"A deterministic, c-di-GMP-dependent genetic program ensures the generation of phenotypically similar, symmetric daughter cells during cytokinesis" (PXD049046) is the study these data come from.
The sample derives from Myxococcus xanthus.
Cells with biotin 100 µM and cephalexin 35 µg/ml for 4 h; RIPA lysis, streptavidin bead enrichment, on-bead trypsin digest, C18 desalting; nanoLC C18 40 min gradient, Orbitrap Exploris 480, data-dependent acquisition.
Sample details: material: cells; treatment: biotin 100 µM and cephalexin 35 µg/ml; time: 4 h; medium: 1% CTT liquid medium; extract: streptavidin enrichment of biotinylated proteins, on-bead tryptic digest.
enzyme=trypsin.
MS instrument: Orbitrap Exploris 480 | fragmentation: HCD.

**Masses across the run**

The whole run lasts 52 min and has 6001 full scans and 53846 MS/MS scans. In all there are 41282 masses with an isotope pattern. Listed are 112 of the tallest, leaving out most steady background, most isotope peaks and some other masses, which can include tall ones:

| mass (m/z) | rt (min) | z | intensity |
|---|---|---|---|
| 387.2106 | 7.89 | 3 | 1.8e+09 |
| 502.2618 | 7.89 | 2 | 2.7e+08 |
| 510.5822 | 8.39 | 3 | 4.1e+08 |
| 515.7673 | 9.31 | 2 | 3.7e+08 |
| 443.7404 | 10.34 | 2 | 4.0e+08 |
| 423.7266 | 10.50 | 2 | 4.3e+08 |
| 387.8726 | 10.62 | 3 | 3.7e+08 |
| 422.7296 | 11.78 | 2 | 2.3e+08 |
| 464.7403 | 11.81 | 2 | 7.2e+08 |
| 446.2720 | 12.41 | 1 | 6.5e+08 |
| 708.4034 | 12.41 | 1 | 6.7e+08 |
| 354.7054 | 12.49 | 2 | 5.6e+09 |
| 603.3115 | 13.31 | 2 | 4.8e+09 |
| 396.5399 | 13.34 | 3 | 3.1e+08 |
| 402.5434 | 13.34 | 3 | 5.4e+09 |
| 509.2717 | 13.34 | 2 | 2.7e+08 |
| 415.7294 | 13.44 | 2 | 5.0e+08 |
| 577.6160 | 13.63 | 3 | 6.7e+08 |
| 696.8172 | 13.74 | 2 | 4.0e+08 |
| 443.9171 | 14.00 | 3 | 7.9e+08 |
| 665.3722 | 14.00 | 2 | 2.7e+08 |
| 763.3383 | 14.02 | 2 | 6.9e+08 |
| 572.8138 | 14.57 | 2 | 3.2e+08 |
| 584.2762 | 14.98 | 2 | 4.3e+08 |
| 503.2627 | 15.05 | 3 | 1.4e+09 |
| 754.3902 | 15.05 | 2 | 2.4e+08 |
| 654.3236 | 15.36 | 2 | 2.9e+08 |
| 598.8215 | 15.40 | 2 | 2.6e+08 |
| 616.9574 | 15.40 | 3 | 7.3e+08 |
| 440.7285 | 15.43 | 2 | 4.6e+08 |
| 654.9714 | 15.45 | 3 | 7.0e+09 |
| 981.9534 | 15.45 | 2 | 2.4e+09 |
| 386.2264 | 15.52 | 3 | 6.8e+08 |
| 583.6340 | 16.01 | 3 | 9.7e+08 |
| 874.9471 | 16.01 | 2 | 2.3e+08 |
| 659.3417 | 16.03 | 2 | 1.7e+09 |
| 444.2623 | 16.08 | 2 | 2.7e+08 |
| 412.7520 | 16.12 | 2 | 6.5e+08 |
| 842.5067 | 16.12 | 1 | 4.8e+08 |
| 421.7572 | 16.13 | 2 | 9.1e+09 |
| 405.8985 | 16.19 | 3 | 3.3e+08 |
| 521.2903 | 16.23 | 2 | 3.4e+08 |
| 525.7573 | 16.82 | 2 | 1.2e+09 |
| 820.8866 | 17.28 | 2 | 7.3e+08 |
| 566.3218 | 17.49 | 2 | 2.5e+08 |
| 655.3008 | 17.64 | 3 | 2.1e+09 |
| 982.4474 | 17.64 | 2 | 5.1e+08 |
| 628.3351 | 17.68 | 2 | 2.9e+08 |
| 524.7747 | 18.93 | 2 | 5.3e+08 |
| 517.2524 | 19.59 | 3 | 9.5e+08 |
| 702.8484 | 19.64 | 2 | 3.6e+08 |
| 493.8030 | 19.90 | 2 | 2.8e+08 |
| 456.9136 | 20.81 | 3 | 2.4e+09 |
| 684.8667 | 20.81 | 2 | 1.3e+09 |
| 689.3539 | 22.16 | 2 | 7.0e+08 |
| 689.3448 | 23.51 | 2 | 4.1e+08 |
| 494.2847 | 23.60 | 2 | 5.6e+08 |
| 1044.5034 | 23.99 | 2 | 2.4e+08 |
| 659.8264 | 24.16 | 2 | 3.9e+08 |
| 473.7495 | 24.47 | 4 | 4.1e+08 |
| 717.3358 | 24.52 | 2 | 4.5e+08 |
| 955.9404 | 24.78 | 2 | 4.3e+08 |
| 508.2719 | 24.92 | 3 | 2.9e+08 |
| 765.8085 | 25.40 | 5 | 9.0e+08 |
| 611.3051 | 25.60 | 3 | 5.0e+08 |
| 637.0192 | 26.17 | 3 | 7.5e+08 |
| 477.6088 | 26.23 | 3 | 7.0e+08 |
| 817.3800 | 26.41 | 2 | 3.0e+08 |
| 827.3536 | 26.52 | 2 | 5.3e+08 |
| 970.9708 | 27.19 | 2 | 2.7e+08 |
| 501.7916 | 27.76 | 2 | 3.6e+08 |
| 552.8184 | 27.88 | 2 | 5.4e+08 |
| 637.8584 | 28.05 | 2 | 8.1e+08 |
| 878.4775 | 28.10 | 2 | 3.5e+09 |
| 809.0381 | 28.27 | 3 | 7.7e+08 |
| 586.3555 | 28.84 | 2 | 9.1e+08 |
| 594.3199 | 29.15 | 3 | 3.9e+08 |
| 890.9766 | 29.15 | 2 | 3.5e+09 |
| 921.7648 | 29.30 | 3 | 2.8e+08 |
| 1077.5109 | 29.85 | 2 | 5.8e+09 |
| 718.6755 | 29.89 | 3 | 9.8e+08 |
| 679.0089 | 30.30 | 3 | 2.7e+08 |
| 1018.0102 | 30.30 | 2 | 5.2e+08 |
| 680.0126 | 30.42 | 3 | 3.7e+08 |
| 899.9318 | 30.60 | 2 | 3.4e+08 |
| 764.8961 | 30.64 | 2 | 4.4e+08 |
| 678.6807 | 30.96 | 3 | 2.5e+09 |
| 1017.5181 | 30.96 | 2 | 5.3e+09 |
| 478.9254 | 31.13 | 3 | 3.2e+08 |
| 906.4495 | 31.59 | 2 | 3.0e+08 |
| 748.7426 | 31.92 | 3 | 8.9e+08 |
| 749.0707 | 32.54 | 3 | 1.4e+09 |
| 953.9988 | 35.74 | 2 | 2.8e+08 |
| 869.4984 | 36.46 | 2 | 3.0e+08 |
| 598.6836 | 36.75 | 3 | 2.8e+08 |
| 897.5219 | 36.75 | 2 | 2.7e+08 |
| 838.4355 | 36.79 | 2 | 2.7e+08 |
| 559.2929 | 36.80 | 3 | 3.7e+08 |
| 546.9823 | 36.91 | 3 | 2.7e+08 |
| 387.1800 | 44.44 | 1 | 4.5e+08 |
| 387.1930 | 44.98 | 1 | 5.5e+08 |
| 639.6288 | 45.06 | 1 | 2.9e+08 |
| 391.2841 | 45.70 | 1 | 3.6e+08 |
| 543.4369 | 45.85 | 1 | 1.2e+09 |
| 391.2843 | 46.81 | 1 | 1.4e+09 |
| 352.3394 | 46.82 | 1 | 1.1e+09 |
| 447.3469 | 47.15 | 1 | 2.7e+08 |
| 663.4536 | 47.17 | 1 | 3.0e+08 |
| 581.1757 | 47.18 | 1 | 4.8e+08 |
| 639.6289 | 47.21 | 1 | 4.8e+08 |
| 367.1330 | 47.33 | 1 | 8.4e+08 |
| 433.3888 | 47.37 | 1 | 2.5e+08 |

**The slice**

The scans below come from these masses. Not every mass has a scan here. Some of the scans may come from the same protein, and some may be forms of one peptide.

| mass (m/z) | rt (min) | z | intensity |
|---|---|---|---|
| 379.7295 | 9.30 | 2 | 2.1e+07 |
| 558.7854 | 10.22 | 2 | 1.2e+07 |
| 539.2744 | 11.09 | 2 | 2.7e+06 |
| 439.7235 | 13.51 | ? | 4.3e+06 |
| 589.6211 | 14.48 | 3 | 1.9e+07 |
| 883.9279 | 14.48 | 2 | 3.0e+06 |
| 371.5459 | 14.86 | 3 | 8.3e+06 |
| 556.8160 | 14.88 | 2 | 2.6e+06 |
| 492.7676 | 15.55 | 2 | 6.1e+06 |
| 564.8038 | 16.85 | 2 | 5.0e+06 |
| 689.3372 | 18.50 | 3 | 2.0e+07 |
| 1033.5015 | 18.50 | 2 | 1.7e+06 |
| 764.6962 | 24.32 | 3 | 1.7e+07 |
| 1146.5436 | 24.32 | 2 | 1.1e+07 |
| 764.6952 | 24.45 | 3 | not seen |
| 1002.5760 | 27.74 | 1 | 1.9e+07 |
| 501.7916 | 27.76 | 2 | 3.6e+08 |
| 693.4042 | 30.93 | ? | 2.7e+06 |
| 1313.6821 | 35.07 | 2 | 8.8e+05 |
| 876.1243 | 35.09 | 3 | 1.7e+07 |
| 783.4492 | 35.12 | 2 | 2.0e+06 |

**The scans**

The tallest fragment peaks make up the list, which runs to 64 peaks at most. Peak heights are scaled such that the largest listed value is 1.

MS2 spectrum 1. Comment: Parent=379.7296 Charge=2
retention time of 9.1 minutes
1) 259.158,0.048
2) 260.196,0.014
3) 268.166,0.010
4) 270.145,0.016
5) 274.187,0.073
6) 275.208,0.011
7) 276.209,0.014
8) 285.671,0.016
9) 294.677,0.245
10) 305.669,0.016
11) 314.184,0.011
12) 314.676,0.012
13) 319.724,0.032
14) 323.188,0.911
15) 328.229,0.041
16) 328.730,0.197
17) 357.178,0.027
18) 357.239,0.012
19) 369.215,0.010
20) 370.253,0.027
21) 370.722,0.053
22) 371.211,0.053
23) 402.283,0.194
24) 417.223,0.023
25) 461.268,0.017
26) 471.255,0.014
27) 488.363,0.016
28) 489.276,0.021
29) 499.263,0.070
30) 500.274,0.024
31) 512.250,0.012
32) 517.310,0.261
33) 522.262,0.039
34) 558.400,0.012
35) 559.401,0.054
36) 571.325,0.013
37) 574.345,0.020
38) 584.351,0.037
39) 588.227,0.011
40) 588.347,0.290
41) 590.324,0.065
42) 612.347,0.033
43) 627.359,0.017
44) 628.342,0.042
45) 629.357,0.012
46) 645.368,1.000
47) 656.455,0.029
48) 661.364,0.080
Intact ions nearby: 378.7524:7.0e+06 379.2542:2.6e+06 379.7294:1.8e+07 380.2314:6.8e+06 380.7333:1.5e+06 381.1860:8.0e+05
Interpreted peaks: y4 2+ at 259.16, y2 at 274.19, y5-H2O 2+ at 285.67, y5 2+ at 294.68, y6-H2O 2+ at 314.18, y6-NH3 2+ at 314.68, y6 2+ at 323.19, b4 at 357.18, p-H2O 2+ at 370.72, y3 at 402.28, y4 at 517.31, y5-NH3 at 571.33, y5 at 588.35, y6-H2O at 627.36, y6-NH3 at 628.34, y6 at 645.37
Shortlist:
  LGADKVR (99%)
Protein: Bifunctional ligase/repressor BirA (birA, P06709, Escherichia coli), a common contaminant

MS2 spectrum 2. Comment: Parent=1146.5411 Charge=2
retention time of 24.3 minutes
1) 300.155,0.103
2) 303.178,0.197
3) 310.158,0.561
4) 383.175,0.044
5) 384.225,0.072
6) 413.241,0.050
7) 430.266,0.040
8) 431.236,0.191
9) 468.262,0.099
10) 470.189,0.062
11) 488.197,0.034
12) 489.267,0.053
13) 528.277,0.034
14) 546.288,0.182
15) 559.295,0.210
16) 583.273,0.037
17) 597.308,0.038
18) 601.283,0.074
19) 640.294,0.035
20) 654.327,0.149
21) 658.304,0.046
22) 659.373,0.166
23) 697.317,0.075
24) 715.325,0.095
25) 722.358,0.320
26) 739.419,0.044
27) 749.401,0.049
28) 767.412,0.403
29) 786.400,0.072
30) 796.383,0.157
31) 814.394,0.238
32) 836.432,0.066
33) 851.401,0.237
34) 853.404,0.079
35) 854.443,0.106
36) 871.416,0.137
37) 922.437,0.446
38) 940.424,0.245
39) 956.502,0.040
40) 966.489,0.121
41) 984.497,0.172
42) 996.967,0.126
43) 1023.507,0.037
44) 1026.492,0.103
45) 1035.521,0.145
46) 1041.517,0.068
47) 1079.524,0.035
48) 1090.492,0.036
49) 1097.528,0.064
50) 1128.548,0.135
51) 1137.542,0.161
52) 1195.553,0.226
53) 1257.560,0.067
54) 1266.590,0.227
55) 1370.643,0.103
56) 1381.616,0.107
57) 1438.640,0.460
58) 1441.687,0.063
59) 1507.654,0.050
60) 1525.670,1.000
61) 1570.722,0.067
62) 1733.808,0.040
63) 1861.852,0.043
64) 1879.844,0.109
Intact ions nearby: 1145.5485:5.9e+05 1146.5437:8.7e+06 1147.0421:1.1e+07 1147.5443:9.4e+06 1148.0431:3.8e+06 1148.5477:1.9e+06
Interpreted peaks: b3 at 300.16, y3 at 303.18, b4 at 413.24, y4 at 431.24, internal-LK(bio) at 468.26, y5 at 559.30, internal-ELK(bio) at 597.31, internal-GELK(bio) at 654.33, y6 at 722.36, a5 at 739.42, b5-H2O at 749.40, b5 at 767.41, b6-H2O at 836.43, y7 at 851.40, b6 at 854.44, y8 at 922.44, y15 2+ at 940.42, y16 2+ at 996.97, b8 at 1026.49, y9 at 1035.52, b9-H2O at 1079.52, b9 at 1097.53, p-H2O 2+ at 1137.54, y10 at 1195.55, b10 at 1257.56, y11 at 1266.59, b11 at 1370.64, y12 at 1381.62, y13 at 1438.64, b12 at 1441.69, y14-H2O at 1507.65, y14 at 1525.67, b13 at 1570.72, b15 at 1861.85, y15 at 1879.84
Shortlist:
  IGELK(bio)SGDAC(cam)IAEYQQAGR (90%)
Protein: Bifunctional ligase/repressor BirA (birA, P06709, Escherichia coli), a common contaminant

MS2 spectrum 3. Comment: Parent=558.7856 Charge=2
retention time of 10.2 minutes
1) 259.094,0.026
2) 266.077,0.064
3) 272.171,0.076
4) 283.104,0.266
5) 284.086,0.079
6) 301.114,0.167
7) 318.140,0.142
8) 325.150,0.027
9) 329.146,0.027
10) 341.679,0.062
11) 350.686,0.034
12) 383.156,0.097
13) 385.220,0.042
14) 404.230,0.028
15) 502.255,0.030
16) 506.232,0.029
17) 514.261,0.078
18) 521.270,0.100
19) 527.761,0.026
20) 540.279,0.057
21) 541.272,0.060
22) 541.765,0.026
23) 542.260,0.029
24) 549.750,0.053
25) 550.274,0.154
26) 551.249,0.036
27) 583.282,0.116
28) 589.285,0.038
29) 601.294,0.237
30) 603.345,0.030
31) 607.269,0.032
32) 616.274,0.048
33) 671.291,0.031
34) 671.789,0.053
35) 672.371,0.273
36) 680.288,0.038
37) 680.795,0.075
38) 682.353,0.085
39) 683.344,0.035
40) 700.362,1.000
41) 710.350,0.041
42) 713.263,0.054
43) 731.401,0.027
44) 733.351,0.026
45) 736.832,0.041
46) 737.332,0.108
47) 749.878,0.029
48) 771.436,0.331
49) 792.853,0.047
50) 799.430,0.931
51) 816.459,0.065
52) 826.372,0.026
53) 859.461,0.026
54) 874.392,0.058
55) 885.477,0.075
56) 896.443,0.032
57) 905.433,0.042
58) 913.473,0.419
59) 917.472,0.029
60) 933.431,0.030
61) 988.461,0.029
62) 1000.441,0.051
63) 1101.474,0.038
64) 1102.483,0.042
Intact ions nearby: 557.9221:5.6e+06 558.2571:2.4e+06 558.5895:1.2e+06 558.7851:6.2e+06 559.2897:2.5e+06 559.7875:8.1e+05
Interpreted peaks: internal-EE at 259.09, y3-NH3 at 301.11, y3 at 318.14, b6-H2O 2+ at 341.68, b6 2+ at 350.69, b3 at 385.22, b4 at 514.26, b9 2+ at 521.27, p-NH3 2+ at 550.27, b5-H2O at 583.28, b5 at 601.29, a6 at 672.37, b6-H2O at 682.35, b6 at 700.36, a7 at 771.44, b7 at 799.43, a8 at 885.48, b8-NH3 at 896.44, b8 at 913.47
Shortlist:
  RVEESVVNQG (99%)
Protein: Bifunctional ligase/repressor BirA (birA, P06709, Escherichia coli), a common contaminant

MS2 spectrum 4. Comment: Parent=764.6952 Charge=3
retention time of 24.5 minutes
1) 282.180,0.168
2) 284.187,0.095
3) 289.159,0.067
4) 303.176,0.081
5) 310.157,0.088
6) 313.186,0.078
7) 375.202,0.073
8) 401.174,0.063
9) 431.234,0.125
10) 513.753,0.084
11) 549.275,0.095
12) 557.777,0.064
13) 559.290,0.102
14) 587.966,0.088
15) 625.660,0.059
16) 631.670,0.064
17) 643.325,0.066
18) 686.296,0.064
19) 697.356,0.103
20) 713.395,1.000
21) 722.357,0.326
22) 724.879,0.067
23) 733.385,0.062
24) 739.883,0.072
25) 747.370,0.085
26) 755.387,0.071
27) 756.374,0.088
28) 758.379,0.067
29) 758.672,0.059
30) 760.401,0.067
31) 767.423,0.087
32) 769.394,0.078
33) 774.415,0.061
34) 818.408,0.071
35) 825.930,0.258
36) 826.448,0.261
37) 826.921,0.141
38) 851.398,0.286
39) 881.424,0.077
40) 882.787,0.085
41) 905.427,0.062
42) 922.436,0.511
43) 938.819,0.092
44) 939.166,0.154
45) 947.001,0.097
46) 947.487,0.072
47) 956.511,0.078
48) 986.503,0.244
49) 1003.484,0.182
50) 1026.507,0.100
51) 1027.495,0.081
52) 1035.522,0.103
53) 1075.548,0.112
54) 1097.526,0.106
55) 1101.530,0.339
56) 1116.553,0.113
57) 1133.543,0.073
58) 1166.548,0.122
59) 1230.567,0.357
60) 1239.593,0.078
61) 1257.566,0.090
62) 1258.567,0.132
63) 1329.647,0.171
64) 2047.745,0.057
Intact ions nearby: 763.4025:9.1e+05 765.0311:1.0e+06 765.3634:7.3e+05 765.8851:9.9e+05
Same neutral mass as scan 2, at another charge and at about the same time. Shared peaks include that scan's b10, y3, y4, y5, y6, y7, y8 and y9.
Interpreted peaks: y3 at 303.18, b5-H2O 2+ at 375.20, y4 at 431.23, b8 2+ at 513.75, b9 2+ at 549.28, y5 at 559.29, y6 at 722.36, b5 at 767.42, y7 at 851.40, y8-NH3 at 905.43, y8 at 922.44, b8 at 1026.51, y9 at 1035.52, b9 at 1097.53, b10 at 1257.57, b10 13C at 1258.57
Shortlist:
  IGELK(bio)SGDAC(cam)IAEYQQAGR (75%)
Protein: Bifunctional ligase/repressor BirA (birA, P06709, Escherichia coli), a common contaminant, if the peptide is right

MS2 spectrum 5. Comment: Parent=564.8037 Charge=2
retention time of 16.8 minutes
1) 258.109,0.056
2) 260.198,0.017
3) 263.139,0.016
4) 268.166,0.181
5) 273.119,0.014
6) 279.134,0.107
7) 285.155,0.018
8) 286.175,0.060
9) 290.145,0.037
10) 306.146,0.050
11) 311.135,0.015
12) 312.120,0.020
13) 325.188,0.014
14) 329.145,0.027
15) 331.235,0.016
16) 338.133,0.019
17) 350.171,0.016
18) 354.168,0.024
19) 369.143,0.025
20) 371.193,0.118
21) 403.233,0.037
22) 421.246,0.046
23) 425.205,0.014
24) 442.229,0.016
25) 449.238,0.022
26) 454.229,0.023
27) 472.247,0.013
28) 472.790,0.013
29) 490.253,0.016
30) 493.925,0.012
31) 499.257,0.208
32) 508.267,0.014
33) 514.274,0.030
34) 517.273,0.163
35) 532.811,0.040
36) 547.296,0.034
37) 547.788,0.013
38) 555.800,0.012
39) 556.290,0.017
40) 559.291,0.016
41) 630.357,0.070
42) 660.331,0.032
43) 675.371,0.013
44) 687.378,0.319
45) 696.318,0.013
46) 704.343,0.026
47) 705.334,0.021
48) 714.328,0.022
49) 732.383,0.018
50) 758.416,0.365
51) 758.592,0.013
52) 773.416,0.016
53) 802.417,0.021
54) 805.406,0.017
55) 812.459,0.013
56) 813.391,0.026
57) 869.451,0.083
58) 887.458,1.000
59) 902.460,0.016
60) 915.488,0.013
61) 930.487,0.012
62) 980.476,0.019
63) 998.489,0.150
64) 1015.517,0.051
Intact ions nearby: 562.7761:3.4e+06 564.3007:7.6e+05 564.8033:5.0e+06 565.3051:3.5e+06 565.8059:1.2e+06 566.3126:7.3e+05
Interpreted peaks: internal-QE at 258.11, y2-NH3 at 273.12, internal-GIN at 285.16, y2 at 290.15, internal-QEA-H2O at 311.14, internal-QEA at 329.15, b3-NH3 at 354.17, b3 at 371.19, y3 at 403.23, b4-NH3 at 425.21, b4 at 442.23, y9 2+ at 508.27, y4 at 517.27, p-H2O 2+ at 555.80, p-NH3 2+ at 556.29, y5 at 630.36, y6 at 687.38, y7 at 758.42, y8-H2O at 869.45, y8 at 887.46, y9-NH3 at 998.49, y9 at 1015.52
Shortlist:
  LQEAGINLDR (99%)
Protein: Bifunctional ligase/repressor BirA (birA, P06709, Escherichia coli), a common contaminant

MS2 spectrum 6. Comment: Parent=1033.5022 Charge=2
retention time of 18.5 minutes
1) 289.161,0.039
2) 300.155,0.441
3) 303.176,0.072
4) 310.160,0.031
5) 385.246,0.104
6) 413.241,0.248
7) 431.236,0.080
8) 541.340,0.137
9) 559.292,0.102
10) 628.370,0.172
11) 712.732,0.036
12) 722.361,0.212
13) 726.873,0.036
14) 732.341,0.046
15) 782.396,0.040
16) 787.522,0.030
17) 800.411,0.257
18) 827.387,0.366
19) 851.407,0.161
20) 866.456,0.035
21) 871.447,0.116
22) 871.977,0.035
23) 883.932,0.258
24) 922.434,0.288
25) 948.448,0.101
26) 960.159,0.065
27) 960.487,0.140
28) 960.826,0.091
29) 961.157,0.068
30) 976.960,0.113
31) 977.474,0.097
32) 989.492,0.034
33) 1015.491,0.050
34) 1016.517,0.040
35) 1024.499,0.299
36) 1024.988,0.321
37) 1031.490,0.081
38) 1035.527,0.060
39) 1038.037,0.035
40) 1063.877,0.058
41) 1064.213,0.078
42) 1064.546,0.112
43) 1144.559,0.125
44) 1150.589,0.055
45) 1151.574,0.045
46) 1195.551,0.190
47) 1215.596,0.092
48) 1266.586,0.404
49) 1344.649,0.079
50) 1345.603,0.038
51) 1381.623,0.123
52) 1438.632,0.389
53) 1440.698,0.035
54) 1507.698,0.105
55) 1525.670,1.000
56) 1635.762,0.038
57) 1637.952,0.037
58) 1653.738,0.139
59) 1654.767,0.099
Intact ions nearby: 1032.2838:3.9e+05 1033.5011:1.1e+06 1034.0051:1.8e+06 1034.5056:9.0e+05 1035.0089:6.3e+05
Compared with scan 2, this peptide measures about 226.08 Da lighter. Shared peaks include that scan's y7, y8, y9, y10, y11, y12, y13 and y14. Shifted by that mass: that scan's b5 to 541.34, b6 to 628.37, b8 to 800.41, b9 to 871.45, b10 to 1031.49.
Interpreted peaks: b3 at 300.16, y3 at 303.18, a4 at 385.25, b4 at 413.24, y4 at 431.24, b5 at 541.34, y5 at 559.29, b6 at 628.37, y6 at 722.36, b8-H2O at 782.40, b8 at 800.41, y15 2+ at 827.39, y7 at 851.41, b9 at 871.45, y16 2+ at 883.93, y8 at 922.43, y17 2+ at 948.45, y18 2+ at 976.96, p-H2O 2+ at 1024.50, p-NH3 2+ at 1024.99, b10 at 1031.49, y9 at 1035.53, b11 at 1144.56, y10 at 1195.55, b12 at 1215.60, y11 at 1266.59, b13 at 1344.65, y12 at 1381.62, y13 at 1438.63, b14 at 1507.70, y14 at 1525.67, b15 at 1635.76, y15 at 1653.74
Shortlist:
  IGELKSGDAC(cam)IAEYQQAGR (99%)
Protein: Bifunctional ligase/repressor BirA (birA, P06709, Escherichia coli), a common contaminant

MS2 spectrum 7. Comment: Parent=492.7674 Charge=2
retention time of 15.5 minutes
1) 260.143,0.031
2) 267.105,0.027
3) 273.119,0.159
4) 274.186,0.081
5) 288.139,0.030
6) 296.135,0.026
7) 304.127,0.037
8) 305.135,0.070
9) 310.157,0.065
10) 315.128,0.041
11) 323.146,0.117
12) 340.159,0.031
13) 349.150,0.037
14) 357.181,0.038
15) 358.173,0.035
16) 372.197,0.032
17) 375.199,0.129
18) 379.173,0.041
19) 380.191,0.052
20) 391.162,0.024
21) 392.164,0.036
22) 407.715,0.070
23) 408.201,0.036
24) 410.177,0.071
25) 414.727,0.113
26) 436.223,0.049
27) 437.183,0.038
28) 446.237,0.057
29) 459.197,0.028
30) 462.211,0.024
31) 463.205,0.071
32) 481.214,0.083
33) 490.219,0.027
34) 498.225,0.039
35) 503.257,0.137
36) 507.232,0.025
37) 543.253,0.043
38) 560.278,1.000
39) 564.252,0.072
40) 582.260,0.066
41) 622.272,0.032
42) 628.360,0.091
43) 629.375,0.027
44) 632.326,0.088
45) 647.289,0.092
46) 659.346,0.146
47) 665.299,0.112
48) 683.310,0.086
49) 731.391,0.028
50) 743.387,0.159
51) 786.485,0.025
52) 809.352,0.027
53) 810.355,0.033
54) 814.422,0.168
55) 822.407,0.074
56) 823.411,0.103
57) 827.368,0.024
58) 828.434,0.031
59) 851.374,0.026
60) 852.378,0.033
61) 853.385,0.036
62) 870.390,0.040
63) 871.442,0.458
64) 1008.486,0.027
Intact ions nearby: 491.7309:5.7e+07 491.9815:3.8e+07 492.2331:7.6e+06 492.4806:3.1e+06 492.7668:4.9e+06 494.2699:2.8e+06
Against scan 1, the neutral mass is about 226.08 Da heavier. Shared peaks include scan 1's b4 and y2. Shifted by that mass, divided by the ion's charge: that scan's y3 to 628.36, y4 to 743.39, y4 2+ to 372.20, y5 to 814.42, y5 2+ to 407.72.
Interpreted peaks: y2 at 274.19, b4 at 357.18, y4 2+ at 372.20, y5 2+ at 407.72, y6 2+ at 436.22, y3 at 628.36, y4 at 743.39, y5 at 814.42, y6 at 871.44
Shortlist:
  LGADK(bio)VR (90%)
Protein: Bifunctional ligase/repressor BirA (birA, P06709, Escherichia coli), a common contaminant

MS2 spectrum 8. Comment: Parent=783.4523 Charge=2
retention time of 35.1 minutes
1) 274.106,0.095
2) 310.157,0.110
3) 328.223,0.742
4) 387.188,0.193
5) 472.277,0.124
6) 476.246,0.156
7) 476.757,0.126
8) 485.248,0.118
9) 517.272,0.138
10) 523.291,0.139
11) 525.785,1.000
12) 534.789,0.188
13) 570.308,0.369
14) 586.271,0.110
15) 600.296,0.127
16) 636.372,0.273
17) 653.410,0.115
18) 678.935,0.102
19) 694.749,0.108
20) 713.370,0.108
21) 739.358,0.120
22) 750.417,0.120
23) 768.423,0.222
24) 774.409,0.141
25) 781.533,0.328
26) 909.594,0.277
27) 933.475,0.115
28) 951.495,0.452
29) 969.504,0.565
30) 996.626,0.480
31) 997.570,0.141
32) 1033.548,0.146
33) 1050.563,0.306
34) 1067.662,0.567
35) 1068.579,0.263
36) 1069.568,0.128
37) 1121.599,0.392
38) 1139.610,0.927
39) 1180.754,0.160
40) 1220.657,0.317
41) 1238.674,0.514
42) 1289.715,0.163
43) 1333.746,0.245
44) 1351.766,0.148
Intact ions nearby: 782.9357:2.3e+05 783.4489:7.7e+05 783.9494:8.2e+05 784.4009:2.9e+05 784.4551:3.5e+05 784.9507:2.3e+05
Interpreted peaks: y3 at 328.22, b5-NH3 at 523.29, b6-NH3 at 636.37, b6 at 653.41, b7-H2O at 750.42, b7 at 768.42, b10-H2O at 951.50, b10 at 969.50, b11-H2O at 1050.56, b11 at 1068.58, b12-H2O at 1121.60, b12 at 1139.61, b13-H2O at 1220.66, b13 at 1238.67, b14-H2O at 1333.75, b14 at 1351.77
Shortlist:
  QILGQLDGGSVAVLPV (90%)
Protein: Bifunctional ligase/repressor BirA (birA, P06709, Escherichia coli), a common contaminant

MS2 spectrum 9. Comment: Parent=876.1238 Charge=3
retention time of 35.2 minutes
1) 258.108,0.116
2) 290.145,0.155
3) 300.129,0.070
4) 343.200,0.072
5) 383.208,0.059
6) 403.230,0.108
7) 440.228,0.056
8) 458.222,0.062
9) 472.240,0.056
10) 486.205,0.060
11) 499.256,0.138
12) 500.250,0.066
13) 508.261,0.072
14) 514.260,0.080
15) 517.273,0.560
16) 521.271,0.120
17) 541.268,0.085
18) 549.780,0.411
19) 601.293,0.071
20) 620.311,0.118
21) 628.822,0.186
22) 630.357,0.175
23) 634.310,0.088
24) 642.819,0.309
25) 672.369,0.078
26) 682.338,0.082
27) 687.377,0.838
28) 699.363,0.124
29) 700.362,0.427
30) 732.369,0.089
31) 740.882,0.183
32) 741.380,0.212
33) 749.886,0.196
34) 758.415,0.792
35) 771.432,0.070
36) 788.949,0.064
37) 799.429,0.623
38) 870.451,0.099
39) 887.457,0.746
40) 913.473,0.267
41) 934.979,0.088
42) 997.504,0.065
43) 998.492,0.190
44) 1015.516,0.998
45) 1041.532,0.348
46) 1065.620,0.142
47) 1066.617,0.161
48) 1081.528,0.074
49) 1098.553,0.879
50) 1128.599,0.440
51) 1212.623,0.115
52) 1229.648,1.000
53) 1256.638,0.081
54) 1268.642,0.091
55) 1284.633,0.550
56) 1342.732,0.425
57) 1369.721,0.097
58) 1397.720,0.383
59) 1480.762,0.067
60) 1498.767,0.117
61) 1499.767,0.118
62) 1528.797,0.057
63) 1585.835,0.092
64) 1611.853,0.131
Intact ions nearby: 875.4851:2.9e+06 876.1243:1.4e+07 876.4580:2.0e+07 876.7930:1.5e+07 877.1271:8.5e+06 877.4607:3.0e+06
Relative to scan 5, the neutral mass is about 1497.76 Da heavier. The peaks in common include that scan's y3, y4, y5, y6, y7, y8, y9 and y9 2+.
Interpreted peaks: internal-QE at 258.11, y2 at 290.15, internal-NQG at 300.13, internal-TLQ at 343.20, y3 at 403.23, internal-TLQE at 472.24, y4-H2O at 499.26, y4-NH3 at 500.25, y9 2+ at 508.26, b4 at 514.26, y4 at 517.27, b9 2+ at 521.27, b10-NH3 2+ at 541.27, b10 2+ at 549.78, b5 at 601.29, y5 at 630.36, b11-NH3 2+ at 634.31, b11 2+ at 642.82, a6 at 672.37, y6 at 687.38, b12 2+ at 699.36, b6 at 700.36, b13-H2O 2+ at 740.88, b13-H2O 2+ 13C at 741.38, b13 2+ at 749.89, y7 at 758.42, a7 at 771.43, b7 at 799.43, b15 2+ at 870.45, y8 at 887.46, b8 at 913.47, b16 2+ at 934.98, y9-H2O at 997.50, y9-NH3 at 998.49, y9 at 1015.52, b9 at 1041.53, b10-NH3 at 1081.53, b10 at 1098.55, y10 at 1128.60, y11-NH3 at 1212.62, y11 at 1229.65, a11 at 1256.64, b11 at 1284.63, y12 at 1342.73, a12 at 1369.72, b12 at 1397.72, b13-H2O at 1480.76, b13 at 1498.77, b13 13C at 1499.77, y13 at 1528.80, y14 at 1585.84, b14 at 1611.85
Shortlist:
  RVEESVVNQGWITLQEAGINLDR (99%)
Protein: Bifunctional ligase/repressor BirA (birA, P06709, Escherichia coli), a common contaminant

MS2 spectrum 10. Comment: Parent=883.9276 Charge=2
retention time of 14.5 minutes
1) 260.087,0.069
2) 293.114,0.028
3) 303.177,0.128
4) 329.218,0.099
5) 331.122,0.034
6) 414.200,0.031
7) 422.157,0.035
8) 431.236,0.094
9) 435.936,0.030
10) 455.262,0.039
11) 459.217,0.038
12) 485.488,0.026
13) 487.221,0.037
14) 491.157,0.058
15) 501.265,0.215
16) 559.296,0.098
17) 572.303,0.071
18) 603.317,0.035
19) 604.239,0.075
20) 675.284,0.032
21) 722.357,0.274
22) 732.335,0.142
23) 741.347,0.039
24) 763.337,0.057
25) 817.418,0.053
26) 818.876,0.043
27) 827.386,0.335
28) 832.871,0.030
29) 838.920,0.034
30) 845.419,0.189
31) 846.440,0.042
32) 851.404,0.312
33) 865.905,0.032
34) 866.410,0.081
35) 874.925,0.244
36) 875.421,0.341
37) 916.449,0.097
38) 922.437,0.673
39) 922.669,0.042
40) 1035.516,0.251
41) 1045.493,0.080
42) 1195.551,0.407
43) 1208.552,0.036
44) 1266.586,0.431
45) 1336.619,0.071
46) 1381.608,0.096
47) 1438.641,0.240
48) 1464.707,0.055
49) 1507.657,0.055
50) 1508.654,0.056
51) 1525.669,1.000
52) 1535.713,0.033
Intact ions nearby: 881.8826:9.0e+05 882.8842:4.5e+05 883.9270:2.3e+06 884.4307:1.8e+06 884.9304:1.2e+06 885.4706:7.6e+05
Relative to scan 6, this peptide measures about 299.15 Da lighter. Recurring here: that scan's y8, y9, y10, y11, y12, y13, y14 and y15 2+. Shifted by that mass: scan 6's b6 to 329.22 (b3 here), b8 to 501.27 (b5 here), b9 to 572.30 (b6 here), b10 to 732.34 (b7 here), b11 to 845.42 (b8 here).
Interpreted peaks: internal-SGD at 260.09, internal-EY at 293.11, y3 at 303.18, b3 at 329.22, internal-SGDA at 331.12, y4 at 431.24, b5 at 501.27, y5 at 559.30, b6 at 572.30, y6 at 722.36, b7 at 732.34, y14 2+ at 763.34, a8 at 817.42, y15-NH3 2+ at 818.88, y15 2+ at 827.39, b8 at 845.42, y7 at 851.40, p-H2O 2+ at 874.93, p-NH3 2+ at 875.42, b9 at 916.45, y8 at 922.44, y9 at 1035.52, b10 at 1045.49, y10 at 1195.55, b11 at 1208.55, y11 at 1266.59, b12 at 1336.62, y12 at 1381.61, y13 at 1438.64, y14-H2O at 1507.66, y14-NH3 at 1508.65, y14 at 1525.67, b14 at 1535.71
Shortlist:
  LKSGDAC(cam)IAEYQQAGR (99%)
Protein: Bifunctional ligase/repressor BirA (birA, P06709, Escherichia coli), a common contaminant

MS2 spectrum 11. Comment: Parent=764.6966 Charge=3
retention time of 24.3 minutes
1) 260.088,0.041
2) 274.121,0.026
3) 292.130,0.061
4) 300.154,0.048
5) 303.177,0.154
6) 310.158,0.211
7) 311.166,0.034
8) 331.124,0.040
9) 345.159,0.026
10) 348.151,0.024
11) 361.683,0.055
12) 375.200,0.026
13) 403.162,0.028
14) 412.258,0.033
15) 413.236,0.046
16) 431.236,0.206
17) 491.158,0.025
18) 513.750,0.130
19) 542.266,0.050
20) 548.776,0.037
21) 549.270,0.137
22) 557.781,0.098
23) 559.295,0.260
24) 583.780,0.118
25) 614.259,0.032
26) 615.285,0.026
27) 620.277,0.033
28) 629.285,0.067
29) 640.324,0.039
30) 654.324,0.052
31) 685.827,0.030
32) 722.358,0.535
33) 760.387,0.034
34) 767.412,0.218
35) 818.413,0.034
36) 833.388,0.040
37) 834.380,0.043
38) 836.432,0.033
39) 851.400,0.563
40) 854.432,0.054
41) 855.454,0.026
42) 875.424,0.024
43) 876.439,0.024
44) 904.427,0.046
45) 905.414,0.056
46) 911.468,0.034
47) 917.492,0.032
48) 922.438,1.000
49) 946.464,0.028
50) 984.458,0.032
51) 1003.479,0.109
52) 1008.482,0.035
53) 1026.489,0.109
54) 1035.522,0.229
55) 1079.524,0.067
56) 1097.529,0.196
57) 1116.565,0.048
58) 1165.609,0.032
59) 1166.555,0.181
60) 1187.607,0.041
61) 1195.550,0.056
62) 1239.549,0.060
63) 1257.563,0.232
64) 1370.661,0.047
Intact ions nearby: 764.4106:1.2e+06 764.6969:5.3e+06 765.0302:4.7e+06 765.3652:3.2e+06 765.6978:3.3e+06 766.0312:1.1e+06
The same neutral mass as scan 2, in a different charge state and at about the same time. Shared peaks include scan 2's y3, y4, y5, y6, y7, y8, y9 and y10.
Interpreted peaks: internal-SGD at 260.09, internal-C(cam)I at 274.12, internal-YQ at 292.13, b3 at 300.15, y3 at 303.18, internal-SGDA at 331.12, internal-AC(cam)I at 345.16, y6 2+ at 361.68, b4 at 413.24, y4 at 431.24, b8 2+ at 513.75, y5-NH3 at 542.27, b9 2+ at 549.27, y5 at 559.30, internal-K(bio)SGD at 614.26, b10-H2O 2+ at 620.28, b10 2+ at 629.29, internal-GELK(bio) at 654.32, b11 2+ at 685.83, y6 at 722.36, b5 at 767.41, y7-H2O at 833.39, y7-NH3 at 834.38, b6-H2O at 836.43, y7 at 851.40, y8-H2O at 904.43, y8-NH3 at 905.41, b7 at 911.47, y8 at 922.44, b8-H2O at 1008.48, b8 at 1026.49, y9 at 1035.52, b9-H2O at 1079.52, b9 at 1097.53, y10 at 1195.55, b10-H2O at 1239.55, b10 at 1257.56
Shortlist:
  IGELK(bio)SGDAC(cam)IAEYQQAGR (90%)
Protein: Bifunctional ligase/repressor BirA (birA, P06709, Escherichia coli), a common contaminant

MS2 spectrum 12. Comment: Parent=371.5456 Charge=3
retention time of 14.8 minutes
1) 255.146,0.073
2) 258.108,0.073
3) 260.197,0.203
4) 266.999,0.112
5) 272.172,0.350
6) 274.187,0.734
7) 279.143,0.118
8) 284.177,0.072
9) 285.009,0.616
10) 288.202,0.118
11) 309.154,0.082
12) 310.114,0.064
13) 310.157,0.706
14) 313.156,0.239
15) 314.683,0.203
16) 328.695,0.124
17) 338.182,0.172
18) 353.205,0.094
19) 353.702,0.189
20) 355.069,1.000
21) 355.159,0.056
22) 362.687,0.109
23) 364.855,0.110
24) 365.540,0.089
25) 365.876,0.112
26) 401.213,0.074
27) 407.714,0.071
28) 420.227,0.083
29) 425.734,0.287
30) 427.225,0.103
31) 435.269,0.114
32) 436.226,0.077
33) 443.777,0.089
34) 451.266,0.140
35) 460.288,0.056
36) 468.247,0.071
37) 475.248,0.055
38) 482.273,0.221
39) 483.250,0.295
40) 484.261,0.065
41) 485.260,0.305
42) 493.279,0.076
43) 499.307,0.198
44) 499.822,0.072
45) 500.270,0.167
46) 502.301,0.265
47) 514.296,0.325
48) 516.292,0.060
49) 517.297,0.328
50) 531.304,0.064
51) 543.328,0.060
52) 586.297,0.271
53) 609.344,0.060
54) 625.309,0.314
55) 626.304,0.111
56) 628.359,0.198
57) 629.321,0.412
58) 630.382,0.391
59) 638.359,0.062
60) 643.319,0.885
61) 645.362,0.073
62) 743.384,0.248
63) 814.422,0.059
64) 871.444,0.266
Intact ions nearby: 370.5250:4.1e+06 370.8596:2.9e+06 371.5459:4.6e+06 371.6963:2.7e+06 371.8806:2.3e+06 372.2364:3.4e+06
Against scan 7, the neutral mass is about 128.09 Da heavier. The peaks in common include that scan's y2, y3, y4, y5, y5 2+, y6 and y6 2+.
Interpreted peaks: y2 at 274.19, y3 2+ at 314.68, p-H2O 3+ at 365.54, p-H2O 3+ 13C at 365.88, y5 2+ at 407.71, b6 2+ at 420.23, y6 2+ at 436.23, b5-NH3 at 468.25, y3 at 628.36, y4 at 743.38, y5 at 814.42, y6 at 871.44
Shortlist:
  KLGADK(bio)VR (90%)
Protein: Bifunctional ligase/repressor BirA (birA, P06709, Escherichia coli), a common contaminant

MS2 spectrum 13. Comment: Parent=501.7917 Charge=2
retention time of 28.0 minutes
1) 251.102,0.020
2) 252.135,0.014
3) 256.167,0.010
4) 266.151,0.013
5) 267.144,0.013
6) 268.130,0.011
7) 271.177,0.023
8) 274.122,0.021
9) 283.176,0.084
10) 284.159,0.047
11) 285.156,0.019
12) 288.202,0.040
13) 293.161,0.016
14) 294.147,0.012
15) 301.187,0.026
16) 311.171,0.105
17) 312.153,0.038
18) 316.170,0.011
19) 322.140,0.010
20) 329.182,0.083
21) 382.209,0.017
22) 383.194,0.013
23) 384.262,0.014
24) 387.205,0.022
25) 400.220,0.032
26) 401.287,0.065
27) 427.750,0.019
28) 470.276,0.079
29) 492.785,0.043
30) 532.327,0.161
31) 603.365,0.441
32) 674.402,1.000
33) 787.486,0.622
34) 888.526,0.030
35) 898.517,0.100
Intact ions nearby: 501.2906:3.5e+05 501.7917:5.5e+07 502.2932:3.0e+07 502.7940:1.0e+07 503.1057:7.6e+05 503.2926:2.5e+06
Interpreted peaks: internal-LAA at 256.17, y2-NH3 at 271.18, internal-AAM at 274.12, y2 at 288.20, a3 at 301.19, b3-H2O at 311.17, b3-NH3 at 312.15, internal-AML at 316.17, b3 at 329.18, b4-H2O at 382.21, b4-NH3 at 383.19, y3-NH3 at 384.26, internal-LAAM at 387.21, b4 at 400.22, y3 at 401.29, p-H2O 2+ at 492.79, y4 at 532.33, y5 at 603.37, y6 at 674.40, y7 at 787.49, y8 at 888.53
Shortlist:
  NTLAAMLIR (99%)
Protein: Bifunctional ligase/repressor BirA (birA, P06709, Escherichia coli), a common contaminant

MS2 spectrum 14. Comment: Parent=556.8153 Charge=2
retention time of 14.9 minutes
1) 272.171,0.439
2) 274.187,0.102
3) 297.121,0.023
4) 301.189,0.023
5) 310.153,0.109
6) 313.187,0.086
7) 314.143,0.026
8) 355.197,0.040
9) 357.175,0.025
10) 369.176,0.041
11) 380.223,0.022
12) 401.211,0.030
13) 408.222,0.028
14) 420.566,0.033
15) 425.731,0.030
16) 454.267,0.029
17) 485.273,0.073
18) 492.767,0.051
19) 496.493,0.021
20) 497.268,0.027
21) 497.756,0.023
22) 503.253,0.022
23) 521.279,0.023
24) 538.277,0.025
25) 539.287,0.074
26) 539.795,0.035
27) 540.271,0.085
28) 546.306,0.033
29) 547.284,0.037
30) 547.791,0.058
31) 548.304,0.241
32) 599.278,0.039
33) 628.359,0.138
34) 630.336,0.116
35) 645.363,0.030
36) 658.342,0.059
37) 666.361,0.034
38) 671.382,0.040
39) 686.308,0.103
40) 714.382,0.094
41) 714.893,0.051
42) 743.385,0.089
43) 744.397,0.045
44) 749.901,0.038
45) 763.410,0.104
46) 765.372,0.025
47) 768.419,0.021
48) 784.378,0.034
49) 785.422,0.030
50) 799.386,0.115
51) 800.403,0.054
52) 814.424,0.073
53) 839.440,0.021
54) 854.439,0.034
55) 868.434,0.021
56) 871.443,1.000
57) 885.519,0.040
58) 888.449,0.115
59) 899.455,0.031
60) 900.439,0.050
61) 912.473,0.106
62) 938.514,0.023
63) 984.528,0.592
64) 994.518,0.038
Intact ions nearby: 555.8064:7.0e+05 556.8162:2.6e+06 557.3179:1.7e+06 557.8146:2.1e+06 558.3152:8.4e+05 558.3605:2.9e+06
The same neutral mass as scan 12, at another charge and at about the same time. Recurring here: scan 12's y2, y3, y4, y5 and y6.
Interpreted peaks: y2 at 274.19, internal-LGAD at 357.18, b5 at 485.27, y7 2+ at 492.77, p-NH3 2+ at 548.30, y3 at 628.36, y4 at 743.39, y5 at 814.42, b6 at 839.44, y6 at 871.44, b7 at 938.51, y7 at 984.53
Shortlist:
  KLGADK(bio)VR (90%)
Protein: Bifunctional ligase/repressor BirA (birA, P06709, Escherichia coli), a common contaminant

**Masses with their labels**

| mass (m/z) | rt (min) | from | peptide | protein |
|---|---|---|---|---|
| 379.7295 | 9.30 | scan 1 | LGADKVR | birA of Escherichia coli, a contaminant |
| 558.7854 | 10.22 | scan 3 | RVEESVVNQG | birA of Escherichia coli, a contaminant |
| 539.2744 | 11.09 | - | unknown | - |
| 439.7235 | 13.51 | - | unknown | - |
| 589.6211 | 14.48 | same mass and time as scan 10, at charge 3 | LKSGDAC(cam)IAEYQQAGR | birA of Escherichia coli, a contaminant |
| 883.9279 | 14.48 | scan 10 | LKSGDAC(cam)IAEYQQAGR | birA of Escherichia coli, a contaminant |
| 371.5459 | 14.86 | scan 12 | KLGADK(bio)VR | birA of Escherichia coli, a contaminant |
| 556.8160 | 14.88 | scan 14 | KLGADK(bio)VR | birA of Escherichia coli, a contaminant |
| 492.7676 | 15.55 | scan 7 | LGADK(bio)VR | birA of Escherichia coli, a contaminant |
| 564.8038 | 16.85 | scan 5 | LQEAGINLDR | birA of Escherichia coli, a contaminant |
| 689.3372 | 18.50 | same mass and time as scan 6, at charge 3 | IGELKSGDAC(cam)IAEYQQAGR | birA of Escherichia coli, a contaminant |
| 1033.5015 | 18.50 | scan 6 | IGELKSGDAC(cam)IAEYQQAGR | birA of Escherichia coli, a contaminant |
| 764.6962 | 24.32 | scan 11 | IGELK(bio)SGDAC(cam)IAEYQQAGR | birA of Escherichia coli, a contaminant |
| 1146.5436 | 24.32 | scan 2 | IGELK(bio)SGDAC(cam)IAEYQQAGR | birA of Escherichia coli, a contaminant |
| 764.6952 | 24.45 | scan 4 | IGELK(bio)SGDAC(cam)IAEYQQAGR (uncertain) | birA of Escherichia coli, a contaminant, if the peptide is right |
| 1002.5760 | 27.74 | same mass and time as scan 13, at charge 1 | NTLAAMLIR | birA of Escherichia coli, a contaminant |
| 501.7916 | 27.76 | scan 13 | NTLAAMLIR | birA of Escherichia coli, a contaminant |
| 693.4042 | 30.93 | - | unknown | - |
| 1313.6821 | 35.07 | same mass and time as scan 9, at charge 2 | RVEESVVNQGWITLQEAGINLDR | birA of Escherichia coli, a contaminant |
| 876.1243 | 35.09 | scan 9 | RVEESVVNQGWITLQEAGINLDR | birA of Escherichia coli, a contaminant |
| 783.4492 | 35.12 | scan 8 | QILGQLDGGSVAVLPV | birA of Escherichia coli, a contaminant |

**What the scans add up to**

- Scans 1, 2, 3, 5, 6, 7, 8, 9, 10, 11, 12, 13 and 14: 9 peptides of Bifunctional ligase/repressor BirA (birA, P06709, Escherichia coli), a common contaminant. These scans cover residues 71-86, 98-116, 163-170 and 213-244 of its 321 residues. Scan 4 may belong here too.